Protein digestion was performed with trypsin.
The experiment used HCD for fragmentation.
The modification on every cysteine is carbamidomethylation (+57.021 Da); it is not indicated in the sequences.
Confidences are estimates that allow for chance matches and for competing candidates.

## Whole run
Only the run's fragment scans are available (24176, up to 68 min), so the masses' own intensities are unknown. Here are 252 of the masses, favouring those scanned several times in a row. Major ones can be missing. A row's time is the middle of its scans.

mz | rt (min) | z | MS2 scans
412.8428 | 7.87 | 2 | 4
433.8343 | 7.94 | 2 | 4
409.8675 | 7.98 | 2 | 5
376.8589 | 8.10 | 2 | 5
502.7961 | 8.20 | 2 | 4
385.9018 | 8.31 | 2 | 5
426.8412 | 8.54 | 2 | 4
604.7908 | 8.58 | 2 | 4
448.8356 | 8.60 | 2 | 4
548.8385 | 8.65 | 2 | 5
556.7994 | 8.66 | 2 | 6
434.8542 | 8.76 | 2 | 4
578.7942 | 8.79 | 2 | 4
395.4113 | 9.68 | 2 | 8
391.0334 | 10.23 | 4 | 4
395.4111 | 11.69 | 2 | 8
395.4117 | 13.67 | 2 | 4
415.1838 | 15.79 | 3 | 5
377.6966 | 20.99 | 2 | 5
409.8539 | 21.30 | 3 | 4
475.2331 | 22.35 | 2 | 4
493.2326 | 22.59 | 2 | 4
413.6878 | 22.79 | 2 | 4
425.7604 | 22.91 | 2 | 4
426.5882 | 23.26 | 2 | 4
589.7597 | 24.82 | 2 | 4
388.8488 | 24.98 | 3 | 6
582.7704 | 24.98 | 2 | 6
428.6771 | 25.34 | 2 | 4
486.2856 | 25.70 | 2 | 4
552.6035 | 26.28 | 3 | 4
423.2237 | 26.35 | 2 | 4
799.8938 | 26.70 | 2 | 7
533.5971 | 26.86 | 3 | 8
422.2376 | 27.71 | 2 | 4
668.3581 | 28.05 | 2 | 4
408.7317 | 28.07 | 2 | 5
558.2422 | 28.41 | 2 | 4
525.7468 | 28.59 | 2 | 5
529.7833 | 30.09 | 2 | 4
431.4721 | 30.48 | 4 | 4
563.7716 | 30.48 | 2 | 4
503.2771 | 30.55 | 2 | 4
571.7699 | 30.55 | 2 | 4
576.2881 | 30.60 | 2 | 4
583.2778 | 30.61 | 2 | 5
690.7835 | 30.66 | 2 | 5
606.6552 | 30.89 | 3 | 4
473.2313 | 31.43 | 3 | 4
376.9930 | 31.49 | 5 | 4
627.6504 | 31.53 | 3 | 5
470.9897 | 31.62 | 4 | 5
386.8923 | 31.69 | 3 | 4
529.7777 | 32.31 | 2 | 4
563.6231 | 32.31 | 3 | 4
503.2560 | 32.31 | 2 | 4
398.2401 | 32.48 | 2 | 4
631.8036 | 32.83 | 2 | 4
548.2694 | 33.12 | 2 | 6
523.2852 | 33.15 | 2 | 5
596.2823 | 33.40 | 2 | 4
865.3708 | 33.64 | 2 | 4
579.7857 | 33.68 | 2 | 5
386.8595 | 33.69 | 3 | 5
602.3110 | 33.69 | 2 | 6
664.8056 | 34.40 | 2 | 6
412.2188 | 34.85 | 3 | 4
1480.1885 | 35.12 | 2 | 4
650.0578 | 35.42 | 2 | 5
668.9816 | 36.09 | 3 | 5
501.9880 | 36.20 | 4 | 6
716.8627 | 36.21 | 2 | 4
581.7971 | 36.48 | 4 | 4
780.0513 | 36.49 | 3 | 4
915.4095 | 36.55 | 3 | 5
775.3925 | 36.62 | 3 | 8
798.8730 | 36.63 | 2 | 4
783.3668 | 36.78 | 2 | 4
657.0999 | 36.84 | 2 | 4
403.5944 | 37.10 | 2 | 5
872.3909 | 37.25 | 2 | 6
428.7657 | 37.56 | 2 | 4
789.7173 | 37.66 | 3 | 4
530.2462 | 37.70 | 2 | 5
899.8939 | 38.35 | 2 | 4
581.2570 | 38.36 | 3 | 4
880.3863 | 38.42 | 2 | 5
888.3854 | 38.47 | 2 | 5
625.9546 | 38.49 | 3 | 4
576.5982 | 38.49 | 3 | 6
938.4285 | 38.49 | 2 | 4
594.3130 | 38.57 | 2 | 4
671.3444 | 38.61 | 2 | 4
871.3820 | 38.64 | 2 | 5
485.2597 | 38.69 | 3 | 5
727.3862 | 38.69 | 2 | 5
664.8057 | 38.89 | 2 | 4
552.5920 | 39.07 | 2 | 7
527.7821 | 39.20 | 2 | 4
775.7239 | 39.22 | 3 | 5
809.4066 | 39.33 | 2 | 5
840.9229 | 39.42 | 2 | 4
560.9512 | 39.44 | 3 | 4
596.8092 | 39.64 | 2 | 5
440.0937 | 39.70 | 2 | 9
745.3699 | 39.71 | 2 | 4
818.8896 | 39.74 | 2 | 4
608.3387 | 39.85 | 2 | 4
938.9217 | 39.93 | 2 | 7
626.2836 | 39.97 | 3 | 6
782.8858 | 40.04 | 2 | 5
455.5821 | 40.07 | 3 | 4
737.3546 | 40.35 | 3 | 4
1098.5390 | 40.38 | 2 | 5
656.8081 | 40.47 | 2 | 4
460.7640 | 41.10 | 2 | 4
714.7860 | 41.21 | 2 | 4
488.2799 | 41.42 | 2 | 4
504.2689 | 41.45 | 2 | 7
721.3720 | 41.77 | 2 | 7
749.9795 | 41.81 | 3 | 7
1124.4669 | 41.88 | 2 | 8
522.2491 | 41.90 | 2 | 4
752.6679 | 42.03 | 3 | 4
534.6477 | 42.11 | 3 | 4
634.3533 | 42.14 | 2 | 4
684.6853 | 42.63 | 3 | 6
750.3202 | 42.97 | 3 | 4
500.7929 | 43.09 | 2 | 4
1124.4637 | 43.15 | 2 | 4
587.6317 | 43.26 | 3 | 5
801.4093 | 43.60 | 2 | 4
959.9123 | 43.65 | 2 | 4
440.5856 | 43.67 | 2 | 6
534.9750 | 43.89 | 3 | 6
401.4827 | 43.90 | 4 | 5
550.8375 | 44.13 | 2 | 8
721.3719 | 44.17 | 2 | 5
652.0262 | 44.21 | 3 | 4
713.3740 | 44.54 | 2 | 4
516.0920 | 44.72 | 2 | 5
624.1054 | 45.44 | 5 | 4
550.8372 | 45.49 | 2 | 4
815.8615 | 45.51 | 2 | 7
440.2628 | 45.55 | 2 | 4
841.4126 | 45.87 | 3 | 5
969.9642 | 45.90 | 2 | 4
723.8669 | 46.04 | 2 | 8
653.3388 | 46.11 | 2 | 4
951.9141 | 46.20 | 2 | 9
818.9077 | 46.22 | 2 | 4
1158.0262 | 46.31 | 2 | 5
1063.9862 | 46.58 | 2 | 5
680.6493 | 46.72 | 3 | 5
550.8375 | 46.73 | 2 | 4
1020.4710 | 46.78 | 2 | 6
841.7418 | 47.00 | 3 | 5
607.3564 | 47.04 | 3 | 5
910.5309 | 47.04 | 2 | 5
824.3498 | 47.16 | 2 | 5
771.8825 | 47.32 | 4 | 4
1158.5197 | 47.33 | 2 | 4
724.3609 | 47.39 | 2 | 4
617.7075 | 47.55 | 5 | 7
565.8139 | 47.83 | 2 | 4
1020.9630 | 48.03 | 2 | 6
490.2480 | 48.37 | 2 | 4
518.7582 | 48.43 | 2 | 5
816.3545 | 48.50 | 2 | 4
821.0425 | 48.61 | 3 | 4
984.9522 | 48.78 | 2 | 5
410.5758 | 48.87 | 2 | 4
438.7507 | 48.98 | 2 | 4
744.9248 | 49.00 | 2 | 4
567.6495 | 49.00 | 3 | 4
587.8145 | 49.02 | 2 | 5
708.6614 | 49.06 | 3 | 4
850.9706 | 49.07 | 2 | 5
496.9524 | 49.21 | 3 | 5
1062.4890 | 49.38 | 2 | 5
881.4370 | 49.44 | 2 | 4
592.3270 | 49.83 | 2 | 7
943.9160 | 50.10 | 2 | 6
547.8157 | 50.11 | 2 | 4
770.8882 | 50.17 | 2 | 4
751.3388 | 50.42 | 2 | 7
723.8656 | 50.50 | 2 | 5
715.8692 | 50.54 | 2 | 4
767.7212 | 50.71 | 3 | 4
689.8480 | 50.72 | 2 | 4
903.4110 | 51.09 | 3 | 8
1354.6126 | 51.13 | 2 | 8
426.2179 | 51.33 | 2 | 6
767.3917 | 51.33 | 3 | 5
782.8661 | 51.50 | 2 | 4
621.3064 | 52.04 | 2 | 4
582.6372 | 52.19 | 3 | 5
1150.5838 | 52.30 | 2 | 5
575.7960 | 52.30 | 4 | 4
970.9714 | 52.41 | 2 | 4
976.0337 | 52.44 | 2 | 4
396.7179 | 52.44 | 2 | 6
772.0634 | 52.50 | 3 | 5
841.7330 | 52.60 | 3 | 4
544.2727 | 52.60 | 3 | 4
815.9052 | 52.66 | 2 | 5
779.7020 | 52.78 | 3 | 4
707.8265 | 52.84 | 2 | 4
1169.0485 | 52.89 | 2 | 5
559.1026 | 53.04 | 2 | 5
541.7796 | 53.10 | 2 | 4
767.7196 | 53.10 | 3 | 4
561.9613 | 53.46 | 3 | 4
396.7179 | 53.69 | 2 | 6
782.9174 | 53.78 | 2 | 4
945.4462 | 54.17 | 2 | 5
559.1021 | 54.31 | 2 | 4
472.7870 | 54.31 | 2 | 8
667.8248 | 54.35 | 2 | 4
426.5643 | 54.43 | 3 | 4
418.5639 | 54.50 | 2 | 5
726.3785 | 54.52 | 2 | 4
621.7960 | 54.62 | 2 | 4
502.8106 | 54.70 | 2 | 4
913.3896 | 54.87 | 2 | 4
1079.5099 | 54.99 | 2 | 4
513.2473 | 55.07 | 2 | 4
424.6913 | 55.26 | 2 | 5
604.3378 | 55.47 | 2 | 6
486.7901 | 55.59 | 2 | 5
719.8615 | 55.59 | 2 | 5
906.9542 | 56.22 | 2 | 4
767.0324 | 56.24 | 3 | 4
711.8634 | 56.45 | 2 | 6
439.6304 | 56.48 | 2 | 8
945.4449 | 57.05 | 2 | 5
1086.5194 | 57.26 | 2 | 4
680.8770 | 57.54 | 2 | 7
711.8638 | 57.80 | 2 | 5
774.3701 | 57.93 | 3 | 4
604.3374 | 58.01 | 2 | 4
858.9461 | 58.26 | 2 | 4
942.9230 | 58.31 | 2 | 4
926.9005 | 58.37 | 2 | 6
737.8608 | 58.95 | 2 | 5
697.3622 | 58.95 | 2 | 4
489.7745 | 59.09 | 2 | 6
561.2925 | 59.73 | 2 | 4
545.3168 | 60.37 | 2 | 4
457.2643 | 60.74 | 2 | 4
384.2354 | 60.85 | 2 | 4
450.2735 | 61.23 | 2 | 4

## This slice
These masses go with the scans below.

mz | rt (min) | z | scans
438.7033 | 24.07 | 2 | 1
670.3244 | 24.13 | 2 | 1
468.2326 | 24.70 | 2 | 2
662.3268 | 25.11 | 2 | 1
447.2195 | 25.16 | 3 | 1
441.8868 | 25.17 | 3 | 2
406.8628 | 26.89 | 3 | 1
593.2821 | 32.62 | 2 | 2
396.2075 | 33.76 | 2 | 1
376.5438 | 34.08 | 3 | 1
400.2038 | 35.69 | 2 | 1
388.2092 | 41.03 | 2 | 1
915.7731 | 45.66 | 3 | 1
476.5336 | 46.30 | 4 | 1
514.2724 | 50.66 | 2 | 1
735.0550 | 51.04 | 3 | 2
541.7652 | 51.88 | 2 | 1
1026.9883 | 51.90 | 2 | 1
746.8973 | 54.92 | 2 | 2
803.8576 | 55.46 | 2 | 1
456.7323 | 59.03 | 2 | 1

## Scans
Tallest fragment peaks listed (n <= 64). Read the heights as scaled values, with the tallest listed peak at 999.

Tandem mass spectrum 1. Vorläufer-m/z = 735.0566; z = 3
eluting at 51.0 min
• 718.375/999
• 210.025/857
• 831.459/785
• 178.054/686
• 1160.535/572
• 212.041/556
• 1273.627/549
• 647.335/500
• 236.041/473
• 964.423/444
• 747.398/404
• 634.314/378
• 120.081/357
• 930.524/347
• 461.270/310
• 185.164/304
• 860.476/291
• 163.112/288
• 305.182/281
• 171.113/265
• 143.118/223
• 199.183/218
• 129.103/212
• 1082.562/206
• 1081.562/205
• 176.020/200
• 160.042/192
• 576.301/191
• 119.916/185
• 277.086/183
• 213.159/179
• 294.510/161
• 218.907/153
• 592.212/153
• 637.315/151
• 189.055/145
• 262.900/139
Putative IDs:
  AVEEEYKDPVLVLAADGVGTK, 0.99
Peak assignments: 718.38 = y8, 831.46 = y9, 1160.54 = b10, 1273.63 = b11, 647.34 = y7, 964.42 = b8, 930.52 = y10, 461.27 = y5, 185.16 = int(VL-CO), 305.18 = y3, 171.11 = b2, 143.12 = a2, 129.10 = y1-H2O, 576.30 = y6, 213.16 = int(VL), 637.32 = b11 2+

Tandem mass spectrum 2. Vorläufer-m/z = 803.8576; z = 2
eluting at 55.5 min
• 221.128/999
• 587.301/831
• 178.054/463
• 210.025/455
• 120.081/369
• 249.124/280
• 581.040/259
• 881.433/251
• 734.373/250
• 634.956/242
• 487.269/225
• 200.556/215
Putative IDs:
  TFTCDTFFPDIDK, 0.90
Peak assignments: 221.13 = a2, 587.30 = y5, 120.08 = immonium F, 249.12 = b2, 881.43 = y7, 734.37 = y6

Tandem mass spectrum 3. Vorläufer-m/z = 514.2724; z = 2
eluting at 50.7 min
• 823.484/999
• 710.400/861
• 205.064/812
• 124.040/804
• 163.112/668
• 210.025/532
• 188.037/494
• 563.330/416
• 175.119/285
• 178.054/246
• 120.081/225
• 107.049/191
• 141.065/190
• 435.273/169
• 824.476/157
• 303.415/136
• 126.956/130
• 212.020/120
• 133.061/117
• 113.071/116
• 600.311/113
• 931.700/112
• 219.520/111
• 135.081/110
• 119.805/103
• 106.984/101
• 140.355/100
Putative IDs:
  GM[+15.9949]IFQFIR, 0.99
Peak assignments: 823.48 = y6, 710.40 = y5, 205.06 = b2, 563.33 = y4, 175.12 = y1, 120.08 = immonium F, 141.07 = b2-CH4SO, 435.27 = y3

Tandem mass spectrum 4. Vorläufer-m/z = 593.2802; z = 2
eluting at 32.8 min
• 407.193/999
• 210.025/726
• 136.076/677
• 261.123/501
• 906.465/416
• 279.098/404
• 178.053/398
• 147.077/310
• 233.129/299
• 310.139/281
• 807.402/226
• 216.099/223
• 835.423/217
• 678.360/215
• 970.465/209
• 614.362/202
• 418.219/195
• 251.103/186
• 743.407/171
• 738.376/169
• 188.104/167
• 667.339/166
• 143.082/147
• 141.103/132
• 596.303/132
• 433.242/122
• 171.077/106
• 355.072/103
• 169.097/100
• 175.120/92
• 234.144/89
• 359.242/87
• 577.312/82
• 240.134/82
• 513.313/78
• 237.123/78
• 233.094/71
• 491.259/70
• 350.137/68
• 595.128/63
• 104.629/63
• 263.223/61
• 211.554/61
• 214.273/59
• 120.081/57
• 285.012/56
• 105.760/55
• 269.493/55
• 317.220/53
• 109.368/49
Putative IDs:
  NTYETAM[+15.9949]AIR, 0.90
Peak assignments: 136.08 = immonium Y, 906.47 = y8-CH4SO, 807.40 = y7, 216.10 = b2, 678.36 = y6, 970.47 = y8, 614.36 = y6-CH4SO, 743.41 = y7-CH4SO, 188.10 = a2, 175.12 = y1, 359.24 = y3, 577.31 = y5, 513.31 = y5-CH4SO

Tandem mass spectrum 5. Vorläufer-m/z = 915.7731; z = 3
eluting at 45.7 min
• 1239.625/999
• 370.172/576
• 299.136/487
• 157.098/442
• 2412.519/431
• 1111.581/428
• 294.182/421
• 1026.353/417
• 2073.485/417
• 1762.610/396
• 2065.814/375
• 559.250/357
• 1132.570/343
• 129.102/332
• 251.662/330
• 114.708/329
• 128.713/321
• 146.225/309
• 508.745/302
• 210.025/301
Putative IDs:
  SPNAASTSSN[+0.9840]VTMTRGAANFDIKEFK, 0.50
  SPNAASTSSNVTMTRGAAN[+0.9840]FDIKEFK, 0.05
Peak assignments under the best match: 370.17 = b4, 299.14 = b3, 157.10 = a2, 1111.58 = y9, 294.18 = y2, 129.10 = y1-H2O

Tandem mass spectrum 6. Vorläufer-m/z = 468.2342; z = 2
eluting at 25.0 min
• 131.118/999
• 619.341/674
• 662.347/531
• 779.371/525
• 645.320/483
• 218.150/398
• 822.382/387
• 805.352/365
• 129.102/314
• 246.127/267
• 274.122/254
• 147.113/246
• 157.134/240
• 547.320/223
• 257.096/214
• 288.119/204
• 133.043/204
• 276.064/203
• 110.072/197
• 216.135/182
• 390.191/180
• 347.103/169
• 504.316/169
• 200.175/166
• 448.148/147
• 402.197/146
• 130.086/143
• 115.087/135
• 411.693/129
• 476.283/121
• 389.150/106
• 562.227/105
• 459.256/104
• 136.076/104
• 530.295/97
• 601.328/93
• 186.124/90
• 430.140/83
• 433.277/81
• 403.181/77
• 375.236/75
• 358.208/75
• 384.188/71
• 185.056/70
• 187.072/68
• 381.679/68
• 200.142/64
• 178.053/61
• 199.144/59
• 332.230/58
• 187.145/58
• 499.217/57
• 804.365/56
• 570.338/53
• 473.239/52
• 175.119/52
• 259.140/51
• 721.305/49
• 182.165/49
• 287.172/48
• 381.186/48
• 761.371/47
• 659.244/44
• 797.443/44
Putative IDs:
  LCDATR[+0.9840]AK, 0.90
Peak assignments: 662.35 = y6, 645.32 = y6-NH3, 218.15 = y2, 822.38 = y7, 805.35 = y7-NH3, 129.10 = y1-H2O, 246.13 = a2, 274.12 = b2, 147.11 = y1, 547.32 = y5, 288.12 = int(DAT), 133.04 = immonium C(cam), 347.10 = int(CDA), 448.15 = int(CDAT), 130.09 = y1-NH3, 411.69 = y7 2+, 476.28 = y4, 389.15 = b3, 459.26 = y4-NH3, 530.30 = y5-NH3, 403.18 = y7-NH3 2+, 375.24 = y3, 358.21 = y3-NH3, 804.37 = y7-H2O

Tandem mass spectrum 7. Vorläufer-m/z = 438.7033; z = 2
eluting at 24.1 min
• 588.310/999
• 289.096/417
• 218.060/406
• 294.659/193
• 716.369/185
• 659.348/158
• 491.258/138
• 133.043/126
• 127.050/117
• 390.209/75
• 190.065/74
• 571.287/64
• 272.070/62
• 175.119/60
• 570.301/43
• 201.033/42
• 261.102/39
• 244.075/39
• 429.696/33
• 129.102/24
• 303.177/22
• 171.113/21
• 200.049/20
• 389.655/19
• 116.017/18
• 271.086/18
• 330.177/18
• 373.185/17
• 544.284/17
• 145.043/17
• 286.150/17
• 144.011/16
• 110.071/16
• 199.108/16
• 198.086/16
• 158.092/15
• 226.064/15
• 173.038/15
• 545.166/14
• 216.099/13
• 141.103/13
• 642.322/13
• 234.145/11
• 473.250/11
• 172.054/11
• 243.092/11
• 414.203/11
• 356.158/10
Putative IDs:
  CGAPTSQR, 0.99
Peak assignments: 588.31 = y5, 289.10 = b3, 218.06 = b2, 294.66 = y5 2+, 716.37 = y7, 659.35 = y6, 491.26 = y4, 133.04 = a1, 390.21 = y3, 190.07 = a2, 571.29 = y5-NH3, 175.12 = y1, 570.30 = y5-H2O, 261.10 = a3, 429.70 = prec-H2O 2+, 303.18 = y2, 171.11 = int(PT-CO), 200.05 = b2-H2O, 271.09 = b3-H2O, 330.18 = y6 2+, 373.19 = y3-NH3, 286.15 = y2-NH3, 199.11 = int(PT), 198.09 = int(SQ-H2O), 158.09 = y1-NH3, 216.10 = int(SQ), 642.32 = y6-NH3, 473.25 = y4-H2O

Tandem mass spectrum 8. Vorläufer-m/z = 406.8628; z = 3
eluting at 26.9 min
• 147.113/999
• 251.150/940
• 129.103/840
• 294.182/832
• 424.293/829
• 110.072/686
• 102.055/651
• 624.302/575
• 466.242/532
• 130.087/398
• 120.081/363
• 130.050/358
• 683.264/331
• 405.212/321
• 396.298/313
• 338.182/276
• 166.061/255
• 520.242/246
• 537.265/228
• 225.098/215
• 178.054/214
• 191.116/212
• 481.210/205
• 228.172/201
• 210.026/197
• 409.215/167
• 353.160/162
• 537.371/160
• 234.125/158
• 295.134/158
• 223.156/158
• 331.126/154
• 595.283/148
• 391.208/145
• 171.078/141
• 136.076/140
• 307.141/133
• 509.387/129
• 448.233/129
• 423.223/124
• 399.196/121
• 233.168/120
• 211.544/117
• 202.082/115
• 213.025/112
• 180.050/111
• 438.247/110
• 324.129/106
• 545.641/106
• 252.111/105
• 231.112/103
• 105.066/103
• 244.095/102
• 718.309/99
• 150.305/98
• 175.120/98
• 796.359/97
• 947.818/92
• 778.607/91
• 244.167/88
Putative IDs:
  LHSAGESNEFK, 0.99
Peak assignments: 147.11 = y1, 251.15 = b2, 129.10 = y1-H2O, 294.18 = y2, 110.07 = immonium H, 102.06 = immonium E, 624.30 = y5, 466.24 = b5, 130.09 = y1-NH3, 120.08 = immonium F, 405.21 = y3-H2O, 338.18 = b3, 520.24 = y4-NH3, 537.27 = y4, 225.10 = int(HS), 409.22 = b4, 353.16 = int(HSAG), 223.16 = a2, 331.13 = int(ESN), 595.28 = b6, 391.21 = b4-H2O, 448.23 = b5-H2O, 423.22 = y3, 202.08 = int(SN), 438.25 = a5, 244.10 = int(NE), 796.36 = b8

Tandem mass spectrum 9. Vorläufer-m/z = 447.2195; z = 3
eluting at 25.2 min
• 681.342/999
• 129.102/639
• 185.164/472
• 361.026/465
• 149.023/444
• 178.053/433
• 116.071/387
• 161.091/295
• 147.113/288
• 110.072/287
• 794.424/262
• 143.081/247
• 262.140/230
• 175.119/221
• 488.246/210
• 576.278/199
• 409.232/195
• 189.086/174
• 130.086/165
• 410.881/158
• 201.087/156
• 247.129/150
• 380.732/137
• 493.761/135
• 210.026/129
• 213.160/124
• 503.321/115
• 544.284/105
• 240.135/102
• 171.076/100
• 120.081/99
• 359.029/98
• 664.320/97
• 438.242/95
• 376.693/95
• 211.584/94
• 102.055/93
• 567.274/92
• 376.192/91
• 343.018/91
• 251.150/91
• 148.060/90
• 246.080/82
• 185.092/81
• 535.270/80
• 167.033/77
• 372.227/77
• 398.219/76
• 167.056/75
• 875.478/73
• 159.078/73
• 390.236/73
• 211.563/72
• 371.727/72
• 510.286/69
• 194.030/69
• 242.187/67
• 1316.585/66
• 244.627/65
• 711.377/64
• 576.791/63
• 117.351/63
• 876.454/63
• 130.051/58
Putative IDs:
  STM[+15.9949]EDEKLKDK, 0.99
Peak assignments: 129.10 = y1-H2O, 161.09 = a2, 147.11 = y1, 262.14 = y2, 576.28 = y9 2+, 189.09 = b2, 130.09 = y1-NH3, 380.73 = y6 2+, 493.76 = y8-H2O 2+, 503.32 = y4, 544.28 = y9-CH4SO 2+, 171.08 = b2-H2O, 438.24 = y7 2+, 102.06 = immonium E, 567.27 = y9-H2O 2+, 372.23 = y3-H2O, 875.48 = y7, 390.24 = y3, 371.73 = y6-H2O 2+

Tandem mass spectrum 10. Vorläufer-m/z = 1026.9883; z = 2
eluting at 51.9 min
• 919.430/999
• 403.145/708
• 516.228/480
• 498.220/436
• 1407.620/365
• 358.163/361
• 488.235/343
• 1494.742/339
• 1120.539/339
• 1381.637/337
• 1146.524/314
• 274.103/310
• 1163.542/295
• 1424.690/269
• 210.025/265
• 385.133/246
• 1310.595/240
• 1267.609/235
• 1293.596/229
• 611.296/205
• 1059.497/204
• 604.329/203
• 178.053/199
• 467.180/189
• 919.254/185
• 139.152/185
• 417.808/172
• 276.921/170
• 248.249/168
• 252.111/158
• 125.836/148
Putative IDs:
  SADELLNFSRGEESQ[+0.9840]LEK, 0.60
  SADELLN[+0.9840]FSRGEESQLEK, 0.15
Peak assignments under the best match: 403.15 = b4, 516.23 = b5, 498.22 = b5-H2O, 358.16 = int(DEL), 488.24 = a5, 1146.52 = y10-NH3, 274.10 = b3, 1163.54 = y10, 385.13 = b4-H2O, 1293.60 = y11-NH3, 611.30 = b6-H2O, 1059.50 = y9-NH3

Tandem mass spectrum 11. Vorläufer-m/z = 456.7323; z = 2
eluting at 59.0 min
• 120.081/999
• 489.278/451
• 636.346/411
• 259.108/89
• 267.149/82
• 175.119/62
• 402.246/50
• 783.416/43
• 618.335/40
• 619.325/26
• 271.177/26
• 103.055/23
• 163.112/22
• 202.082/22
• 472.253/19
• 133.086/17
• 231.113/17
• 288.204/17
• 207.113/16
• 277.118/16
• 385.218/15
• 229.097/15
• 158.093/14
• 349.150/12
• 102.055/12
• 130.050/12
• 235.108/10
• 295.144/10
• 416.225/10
Putative IDs:
  [+42.0106]-SFFSNLR, 0.99
Peak assignments: 120.08 = immonium F, 489.28 = y4, 636.35 = y5, 259.11 = b2-H2O, 267.15 = int(FF-CO), 175.12 = y1, 402.25 = y3, 783.42 = y6, 618.34 = y5-H2O, 619.33 = y5-NH3, 271.18 = y2-NH3, 202.08 = int(SN), 472.25 = y4-NH3, 288.20 = y2, 207.11 = int(FS-CO), 277.12 = b2, 385.22 = y3-NH3, 158.09 = y1-NH3, 349.15 = int(FSN), 102.06 = a1, 130.05 = b1, 235.11 = int(FS), 295.14 = int(FF)

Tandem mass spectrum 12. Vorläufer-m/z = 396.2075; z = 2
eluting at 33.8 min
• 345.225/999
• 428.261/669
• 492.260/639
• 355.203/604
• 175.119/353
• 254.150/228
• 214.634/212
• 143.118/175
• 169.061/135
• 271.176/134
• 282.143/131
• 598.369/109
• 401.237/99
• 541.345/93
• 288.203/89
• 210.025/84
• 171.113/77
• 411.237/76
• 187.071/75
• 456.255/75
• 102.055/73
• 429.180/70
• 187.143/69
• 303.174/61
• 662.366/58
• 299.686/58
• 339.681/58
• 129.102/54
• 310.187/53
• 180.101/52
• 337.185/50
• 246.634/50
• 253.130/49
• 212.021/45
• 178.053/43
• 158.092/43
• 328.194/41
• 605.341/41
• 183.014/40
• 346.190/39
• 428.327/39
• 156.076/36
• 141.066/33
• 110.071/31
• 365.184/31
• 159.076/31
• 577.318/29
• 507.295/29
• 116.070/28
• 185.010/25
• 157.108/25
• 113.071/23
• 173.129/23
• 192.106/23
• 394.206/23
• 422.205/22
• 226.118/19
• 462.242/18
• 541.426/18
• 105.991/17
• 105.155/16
Putative IDs:
  EGIM[+15.9949]GLR, 0.99
Peak assignments: 345.23 = y3, 428.26 = y4-CH4SO, 492.26 = y4, 175.12 = y1, 214.63 = y4-CH4SO 2+, 143.12 = int(GI-CO), 169.06 = b2-H2O, 271.18 = y2-NH3, 282.14 = b3-H2O, 598.37 = y6-CH4SO, 541.35 = y5-CH4SO, 288.20 = y2, 171.11 = int(GI), 187.07 = b2, 102.06 = a1, 429.18 = b4-H2O, 303.17 = y5 2+, 662.37 = y6, 246.63 = y4 2+, 158.09 = y1-NH3, 328.19 = y3-NH3, 605.34 = y5, 159.08 = a2, 157.11 = y1-H2O

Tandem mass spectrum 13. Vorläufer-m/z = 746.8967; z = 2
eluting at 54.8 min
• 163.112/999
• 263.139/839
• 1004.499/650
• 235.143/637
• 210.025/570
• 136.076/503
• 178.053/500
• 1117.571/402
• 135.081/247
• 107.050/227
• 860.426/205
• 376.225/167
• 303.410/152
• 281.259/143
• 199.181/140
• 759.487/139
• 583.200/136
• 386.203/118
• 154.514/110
Putative IDs:
  VYLLGSN[+0.9840]GIGEELK, 0.70
Peak assignments: 263.14 = b2, 1004.50 = y10, 235.14 = a2, 136.08 = immonium Y, 1117.57 = y11, 860.43 = y8, 376.23 = b3

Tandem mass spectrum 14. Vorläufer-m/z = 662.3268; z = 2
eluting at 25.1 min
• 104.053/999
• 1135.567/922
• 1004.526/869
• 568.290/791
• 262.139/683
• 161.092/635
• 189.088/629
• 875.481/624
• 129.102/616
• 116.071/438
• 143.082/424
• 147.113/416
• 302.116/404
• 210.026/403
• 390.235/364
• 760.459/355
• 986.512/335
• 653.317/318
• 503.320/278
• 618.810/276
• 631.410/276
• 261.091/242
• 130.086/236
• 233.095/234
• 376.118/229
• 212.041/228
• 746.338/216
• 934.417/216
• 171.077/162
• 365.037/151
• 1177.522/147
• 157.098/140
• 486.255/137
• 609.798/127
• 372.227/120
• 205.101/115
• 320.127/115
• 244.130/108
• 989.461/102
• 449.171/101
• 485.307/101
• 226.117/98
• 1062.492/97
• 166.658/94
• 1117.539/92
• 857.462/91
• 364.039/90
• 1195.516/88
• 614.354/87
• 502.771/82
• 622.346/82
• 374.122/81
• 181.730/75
Against scan 9, the neutral mass is about 16.00 Da lighter. The peaks in common include that scan's b2, y1, y2, y3, y4 and y7. Shifted by that mass, divided by the ion's charge: that scan's y9 2+ to 568.29.
Putative IDs:
  STMEDEKLKDK, 0.99
Peak assignments: 104.05 = immonium M, 1135.57 = y9, 1004.53 = y8, 568.29 = y9 2+, 262.14 = y2, 161.09 = a2, 189.09 = b2, 875.48 = y7, 129.10 = y1-H2O, 147.11 = y1, 302.12 = b3-H2O, 390.24 = y3, 760.46 = y6, 986.51 = y8-H2O, 653.32 = prec-H2O 2+, 503.32 = y4, 618.81 = y10 2+, 631.41 = y5, 261.09 = int(ME), 130.09 = y1-NH3, 233.10 = int(TM), 376.12 = int(MED), 934.42 = b8, 171.08 = b2-H2O, 486.26 = int(DEKL), 372.23 = y3-H2O, 205.10 = int(TM-CO), 320.13 = b3, 244.13 = y2-H2O, 449.17 = b4, 485.31 = y4-H2O, 502.77 = y8 2+, 374.12 = int(EDE)

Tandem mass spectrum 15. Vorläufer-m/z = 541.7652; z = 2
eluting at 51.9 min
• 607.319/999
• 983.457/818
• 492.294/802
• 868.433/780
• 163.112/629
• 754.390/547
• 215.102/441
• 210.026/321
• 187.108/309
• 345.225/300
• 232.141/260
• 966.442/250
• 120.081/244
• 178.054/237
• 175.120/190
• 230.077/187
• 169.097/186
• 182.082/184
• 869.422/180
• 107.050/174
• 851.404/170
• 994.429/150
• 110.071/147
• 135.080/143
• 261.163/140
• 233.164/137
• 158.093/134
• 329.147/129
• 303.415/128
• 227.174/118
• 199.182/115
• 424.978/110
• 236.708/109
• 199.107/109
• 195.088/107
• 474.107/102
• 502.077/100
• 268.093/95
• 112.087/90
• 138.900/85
Putative IDs:
  VDNFDFLGR, 0.99
Peak assignments: 607.32 = y5, 983.46 = y8, 492.29 = y4, 868.43 = y7, 754.39 = y6, 215.10 = b2, 187.11 = a2, 345.23 = y3, 232.14 = y2, 966.44 = y8-NH3, 120.08 = immonium F, 175.12 = y1, 230.08 = int(DN), 851.40 = b7, 158.09 = y1-NH3, 329.15 = b3, 112.09 = immonium R-NH3

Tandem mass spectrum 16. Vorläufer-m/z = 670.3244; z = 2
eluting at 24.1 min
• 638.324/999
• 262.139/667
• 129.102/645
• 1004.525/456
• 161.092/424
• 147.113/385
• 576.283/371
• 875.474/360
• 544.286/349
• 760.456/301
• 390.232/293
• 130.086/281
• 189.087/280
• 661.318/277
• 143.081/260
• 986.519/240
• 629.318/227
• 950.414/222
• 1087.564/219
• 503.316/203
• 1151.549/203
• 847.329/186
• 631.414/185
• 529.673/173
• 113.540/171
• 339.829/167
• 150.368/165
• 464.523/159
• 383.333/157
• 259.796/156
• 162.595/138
Same neutral mass as scan 9, at another charge. Shared peaks include scan 9's b2, y1, y2, y3, y4, y7 and y9 2+.
Putative IDs:
  STM[+15.9949]EDEKLKDK, 0.99
Peak assignments: 638.32 = prec-CH4SO 2+, 262.14 = y2, 129.10 = y1-H2O, 1004.53 = y8, 161.09 = a2, 147.11 = y1, 576.28 = y9 2+, 875.47 = y7, 544.29 = y9-CH4SO 2+, 760.46 = y6, 390.23 = y3, 130.09 = y1-NH3, 189.09 = b2, 661.32 = prec-H2O 2+, 986.52 = y8-H2O, 950.41 = b8, 1087.56 = y9-CH4SO, 503.32 = y4, 1151.55 = y9, 631.41 = y5

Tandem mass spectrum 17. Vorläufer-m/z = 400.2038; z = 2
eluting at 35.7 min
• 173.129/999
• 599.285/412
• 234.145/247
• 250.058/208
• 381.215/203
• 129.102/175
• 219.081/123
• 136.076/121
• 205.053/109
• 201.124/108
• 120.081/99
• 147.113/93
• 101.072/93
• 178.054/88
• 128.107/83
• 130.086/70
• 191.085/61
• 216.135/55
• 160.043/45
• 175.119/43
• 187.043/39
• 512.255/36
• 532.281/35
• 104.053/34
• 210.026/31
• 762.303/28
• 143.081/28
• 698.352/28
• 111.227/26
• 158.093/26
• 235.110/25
Putative IDs:
  TVSMFSK, 0.99
Peak assignments: 173.13 = a2, 599.29 = y5, 234.15 = y2, 381.22 = y3, 129.10 = y1-H2O, 219.08 = int(SM), 201.12 = b2, 120.08 = immonium F, 147.11 = y1, 130.09 = y1-NH3, 191.09 = int(SM-CO), 216.14 = y2-H2O, 512.26 = y4, 104.05 = immonium M, 698.35 = y6, 235.11 = int(FS)

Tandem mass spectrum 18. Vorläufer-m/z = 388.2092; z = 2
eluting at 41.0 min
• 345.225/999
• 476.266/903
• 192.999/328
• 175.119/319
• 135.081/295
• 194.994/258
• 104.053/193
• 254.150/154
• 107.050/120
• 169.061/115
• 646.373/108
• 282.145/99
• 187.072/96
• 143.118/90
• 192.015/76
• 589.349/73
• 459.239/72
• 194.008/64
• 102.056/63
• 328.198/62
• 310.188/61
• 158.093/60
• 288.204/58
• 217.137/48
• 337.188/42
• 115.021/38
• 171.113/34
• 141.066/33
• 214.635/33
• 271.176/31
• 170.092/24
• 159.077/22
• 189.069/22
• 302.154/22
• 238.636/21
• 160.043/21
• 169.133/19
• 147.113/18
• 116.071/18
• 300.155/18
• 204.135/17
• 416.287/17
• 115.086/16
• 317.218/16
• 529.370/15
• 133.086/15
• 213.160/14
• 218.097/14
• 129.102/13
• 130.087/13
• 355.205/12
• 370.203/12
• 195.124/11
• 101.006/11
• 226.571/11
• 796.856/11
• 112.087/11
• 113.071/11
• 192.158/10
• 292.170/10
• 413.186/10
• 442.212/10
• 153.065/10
Against scan 12, the neutral mass is about 16.00 Da lighter. Recurring here: scan 12's b2, y1, y2 and y3. Moved by the same mass, divided by the ion's charge: that scan's y4 to 476.27, y4 2+ to 238.64, y5 to 589.35, y6 to 646.37.
Putative IDs:
  EGIMGLR, 0.99
Peak assignments: 345.23 = y3, 476.27 = y4, 175.12 = y1, 104.05 = immonium M, 169.06 = b2-H2O, 646.37 = y6, 282.15 = b3-H2O, 187.07 = b2, 143.12 = int(GI-CO), 589.35 = y5, 459.24 = y4-NH3, 102.06 = a1, 328.20 = y3-NH3, 158.09 = y1-NH3, 288.20 = y2, 171.11 = int(GI), 271.18 = y2-NH3, 159.08 = a2, 189.07 = int(MG), 302.15 = int(GIM), 238.64 = y4 2+, 300.16 = b3, 112.09 = immonium R-NH3, 413.19 = b4-H2O

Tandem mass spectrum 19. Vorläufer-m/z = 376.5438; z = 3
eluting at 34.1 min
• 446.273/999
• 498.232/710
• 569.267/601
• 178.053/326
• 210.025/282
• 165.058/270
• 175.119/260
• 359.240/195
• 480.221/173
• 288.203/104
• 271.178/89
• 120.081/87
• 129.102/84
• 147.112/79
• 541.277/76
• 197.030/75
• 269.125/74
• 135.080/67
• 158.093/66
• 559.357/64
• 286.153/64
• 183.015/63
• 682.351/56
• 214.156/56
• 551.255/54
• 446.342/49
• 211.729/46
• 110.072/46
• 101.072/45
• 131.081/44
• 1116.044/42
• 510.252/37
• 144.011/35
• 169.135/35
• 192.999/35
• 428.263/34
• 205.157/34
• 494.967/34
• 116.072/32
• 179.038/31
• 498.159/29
Putative IDs:
  ERPDAISALR, 0.99
Peak assignments: 446.27 = y4, 498.23 = b4, 569.27 = b5, 175.12 = y1, 359.24 = y3, 480.22 = b4-H2O, 288.20 = y2, 271.18 = y2-NH3, 541.28 = a5, 269.13 = b2-NH3, 158.09 = y1-NH3, 559.36 = y5, 286.15 = b2, 682.35 = b6, 551.26 = b5-H2O, 428.26 = y4-H2O

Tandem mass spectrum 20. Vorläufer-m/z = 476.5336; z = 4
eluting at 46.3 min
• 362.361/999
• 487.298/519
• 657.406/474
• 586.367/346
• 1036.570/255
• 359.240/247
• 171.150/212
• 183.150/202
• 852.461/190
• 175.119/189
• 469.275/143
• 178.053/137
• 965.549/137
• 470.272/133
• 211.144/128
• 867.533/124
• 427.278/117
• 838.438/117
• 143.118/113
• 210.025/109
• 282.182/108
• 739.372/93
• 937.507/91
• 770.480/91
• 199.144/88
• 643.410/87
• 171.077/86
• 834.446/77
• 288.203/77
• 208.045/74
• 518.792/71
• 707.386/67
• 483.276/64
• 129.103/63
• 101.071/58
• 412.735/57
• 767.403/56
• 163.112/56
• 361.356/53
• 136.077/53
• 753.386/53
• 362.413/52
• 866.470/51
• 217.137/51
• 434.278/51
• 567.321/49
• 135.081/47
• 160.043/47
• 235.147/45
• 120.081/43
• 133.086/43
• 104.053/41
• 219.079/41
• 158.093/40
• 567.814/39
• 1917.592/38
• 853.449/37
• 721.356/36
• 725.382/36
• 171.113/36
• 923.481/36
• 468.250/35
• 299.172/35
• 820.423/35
Putative IDs:
  VVSQHSTILAPIAVQAIR, 0.99
Peak assignments: 487.30 = y4, 657.41 = y6, 586.37 = y5, 1036.57 = b10, 359.24 = y3, 171.15 = a2, 183.15 = int(PI-CO), 852.46 = b8, 175.12 = y1, 965.55 = b9, 470.27 = y4-NH3, 211.14 = int(PI), 867.53 = y8, 143.12 = int(AV-CO), 282.18 = int(LAP), 739.37 = b7, 770.48 = y7, 199.14 = b2, 834.45 = b8-H2O, 288.20 = y2, 518.79 = b10 2+, 483.28 = b9 2+, 101.07 = immonium Q, 434.28 = y8 2+, 567.32 = b11 2+, 158.09 = y1-NH3, 721.36 = b7-H2O, 171.11 = int(AV), 299.17 = int(AVQ)

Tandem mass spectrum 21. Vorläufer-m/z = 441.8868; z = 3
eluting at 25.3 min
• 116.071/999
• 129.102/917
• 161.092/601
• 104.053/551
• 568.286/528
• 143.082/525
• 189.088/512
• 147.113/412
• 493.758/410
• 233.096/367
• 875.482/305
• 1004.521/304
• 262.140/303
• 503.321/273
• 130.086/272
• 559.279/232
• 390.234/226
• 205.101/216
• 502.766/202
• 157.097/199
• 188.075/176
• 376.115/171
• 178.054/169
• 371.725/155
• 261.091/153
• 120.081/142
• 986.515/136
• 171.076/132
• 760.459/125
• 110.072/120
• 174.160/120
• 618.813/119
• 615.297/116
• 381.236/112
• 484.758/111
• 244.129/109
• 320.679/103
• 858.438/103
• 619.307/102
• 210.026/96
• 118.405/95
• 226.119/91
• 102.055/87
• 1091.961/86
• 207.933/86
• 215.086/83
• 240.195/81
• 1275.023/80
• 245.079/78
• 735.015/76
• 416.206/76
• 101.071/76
The same neutral mass as scan 14, at another charge and at about the same time. The peaks in common include scan 14's y3, y4, y6, y7, y8, y8 2+, y9 2+ and y10 2+.
Putative IDs:
  STMEDEKLKDK, 0.99
Peak assignments: 129.10 = y1-H2O, 161.09 = a2, 104.05 = immonium M, 568.29 = y9 2+, 189.09 = b2, 147.11 = y1, 493.76 = y8-H2O 2+, 233.10 = int(TM), 875.48 = y7, 1004.52 = y8, 262.14 = y2, 503.32 = y4, 130.09 = y1-NH3, 559.28 = y9-H2O 2+, 390.23 = y3, 205.10 = int(TM-CO), 502.77 = y8 2+, 376.12 = int(MED), 371.73 = y6-H2O 2+, 261.09 = int(ME), 986.52 = y8-H2O, 171.08 = b2-H2O, 760.46 = y6, 618.81 = y10 2+, 244.13 = y2-H2O, 102.06 = immonium E, 215.09 = int(TM-H2O), 245.08 = int(ED)

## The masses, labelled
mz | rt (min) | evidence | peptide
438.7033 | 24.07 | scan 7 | CGAPTSQR
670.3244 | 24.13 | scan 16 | STM[+15.9949]EDEKLKDK
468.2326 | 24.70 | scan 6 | LCDATR[+0.9840]AK
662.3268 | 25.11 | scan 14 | STMEDEKLKDK
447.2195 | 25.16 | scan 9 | STM[+15.9949]EDEKLKDK
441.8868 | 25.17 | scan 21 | STMEDEKLKDK
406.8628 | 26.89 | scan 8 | LHSAGESNEFK
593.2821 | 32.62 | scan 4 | NTYETAM[+15.9949]AIR
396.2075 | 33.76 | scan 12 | EGIM[+15.9949]GLR
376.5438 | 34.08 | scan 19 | ERPDAISALR
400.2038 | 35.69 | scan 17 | TVSMFSK
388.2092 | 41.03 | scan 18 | EGIMGLR
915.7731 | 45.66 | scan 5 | SPNAASTSSN[+0.9840]VTMTRGAANFDIKEFK (only a guess)
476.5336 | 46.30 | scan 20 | VVSQHSTILAPIAVQAIR
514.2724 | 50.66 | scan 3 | GM[+15.9949]IFQFIR
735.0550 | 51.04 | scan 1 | AVEEEYKDPVLVLAADGVGTK
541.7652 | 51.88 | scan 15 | VDNFDFLGR
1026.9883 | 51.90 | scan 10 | SADELLNFSRGEESQ[+0.9840]LEK (uncertain)
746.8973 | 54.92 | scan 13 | VYLLGSN[+0.9840]GIGEELK (uncertain)
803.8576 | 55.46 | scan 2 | TFTCDTFFPDIDK
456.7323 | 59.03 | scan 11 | [+42.0106]-SFFSNLR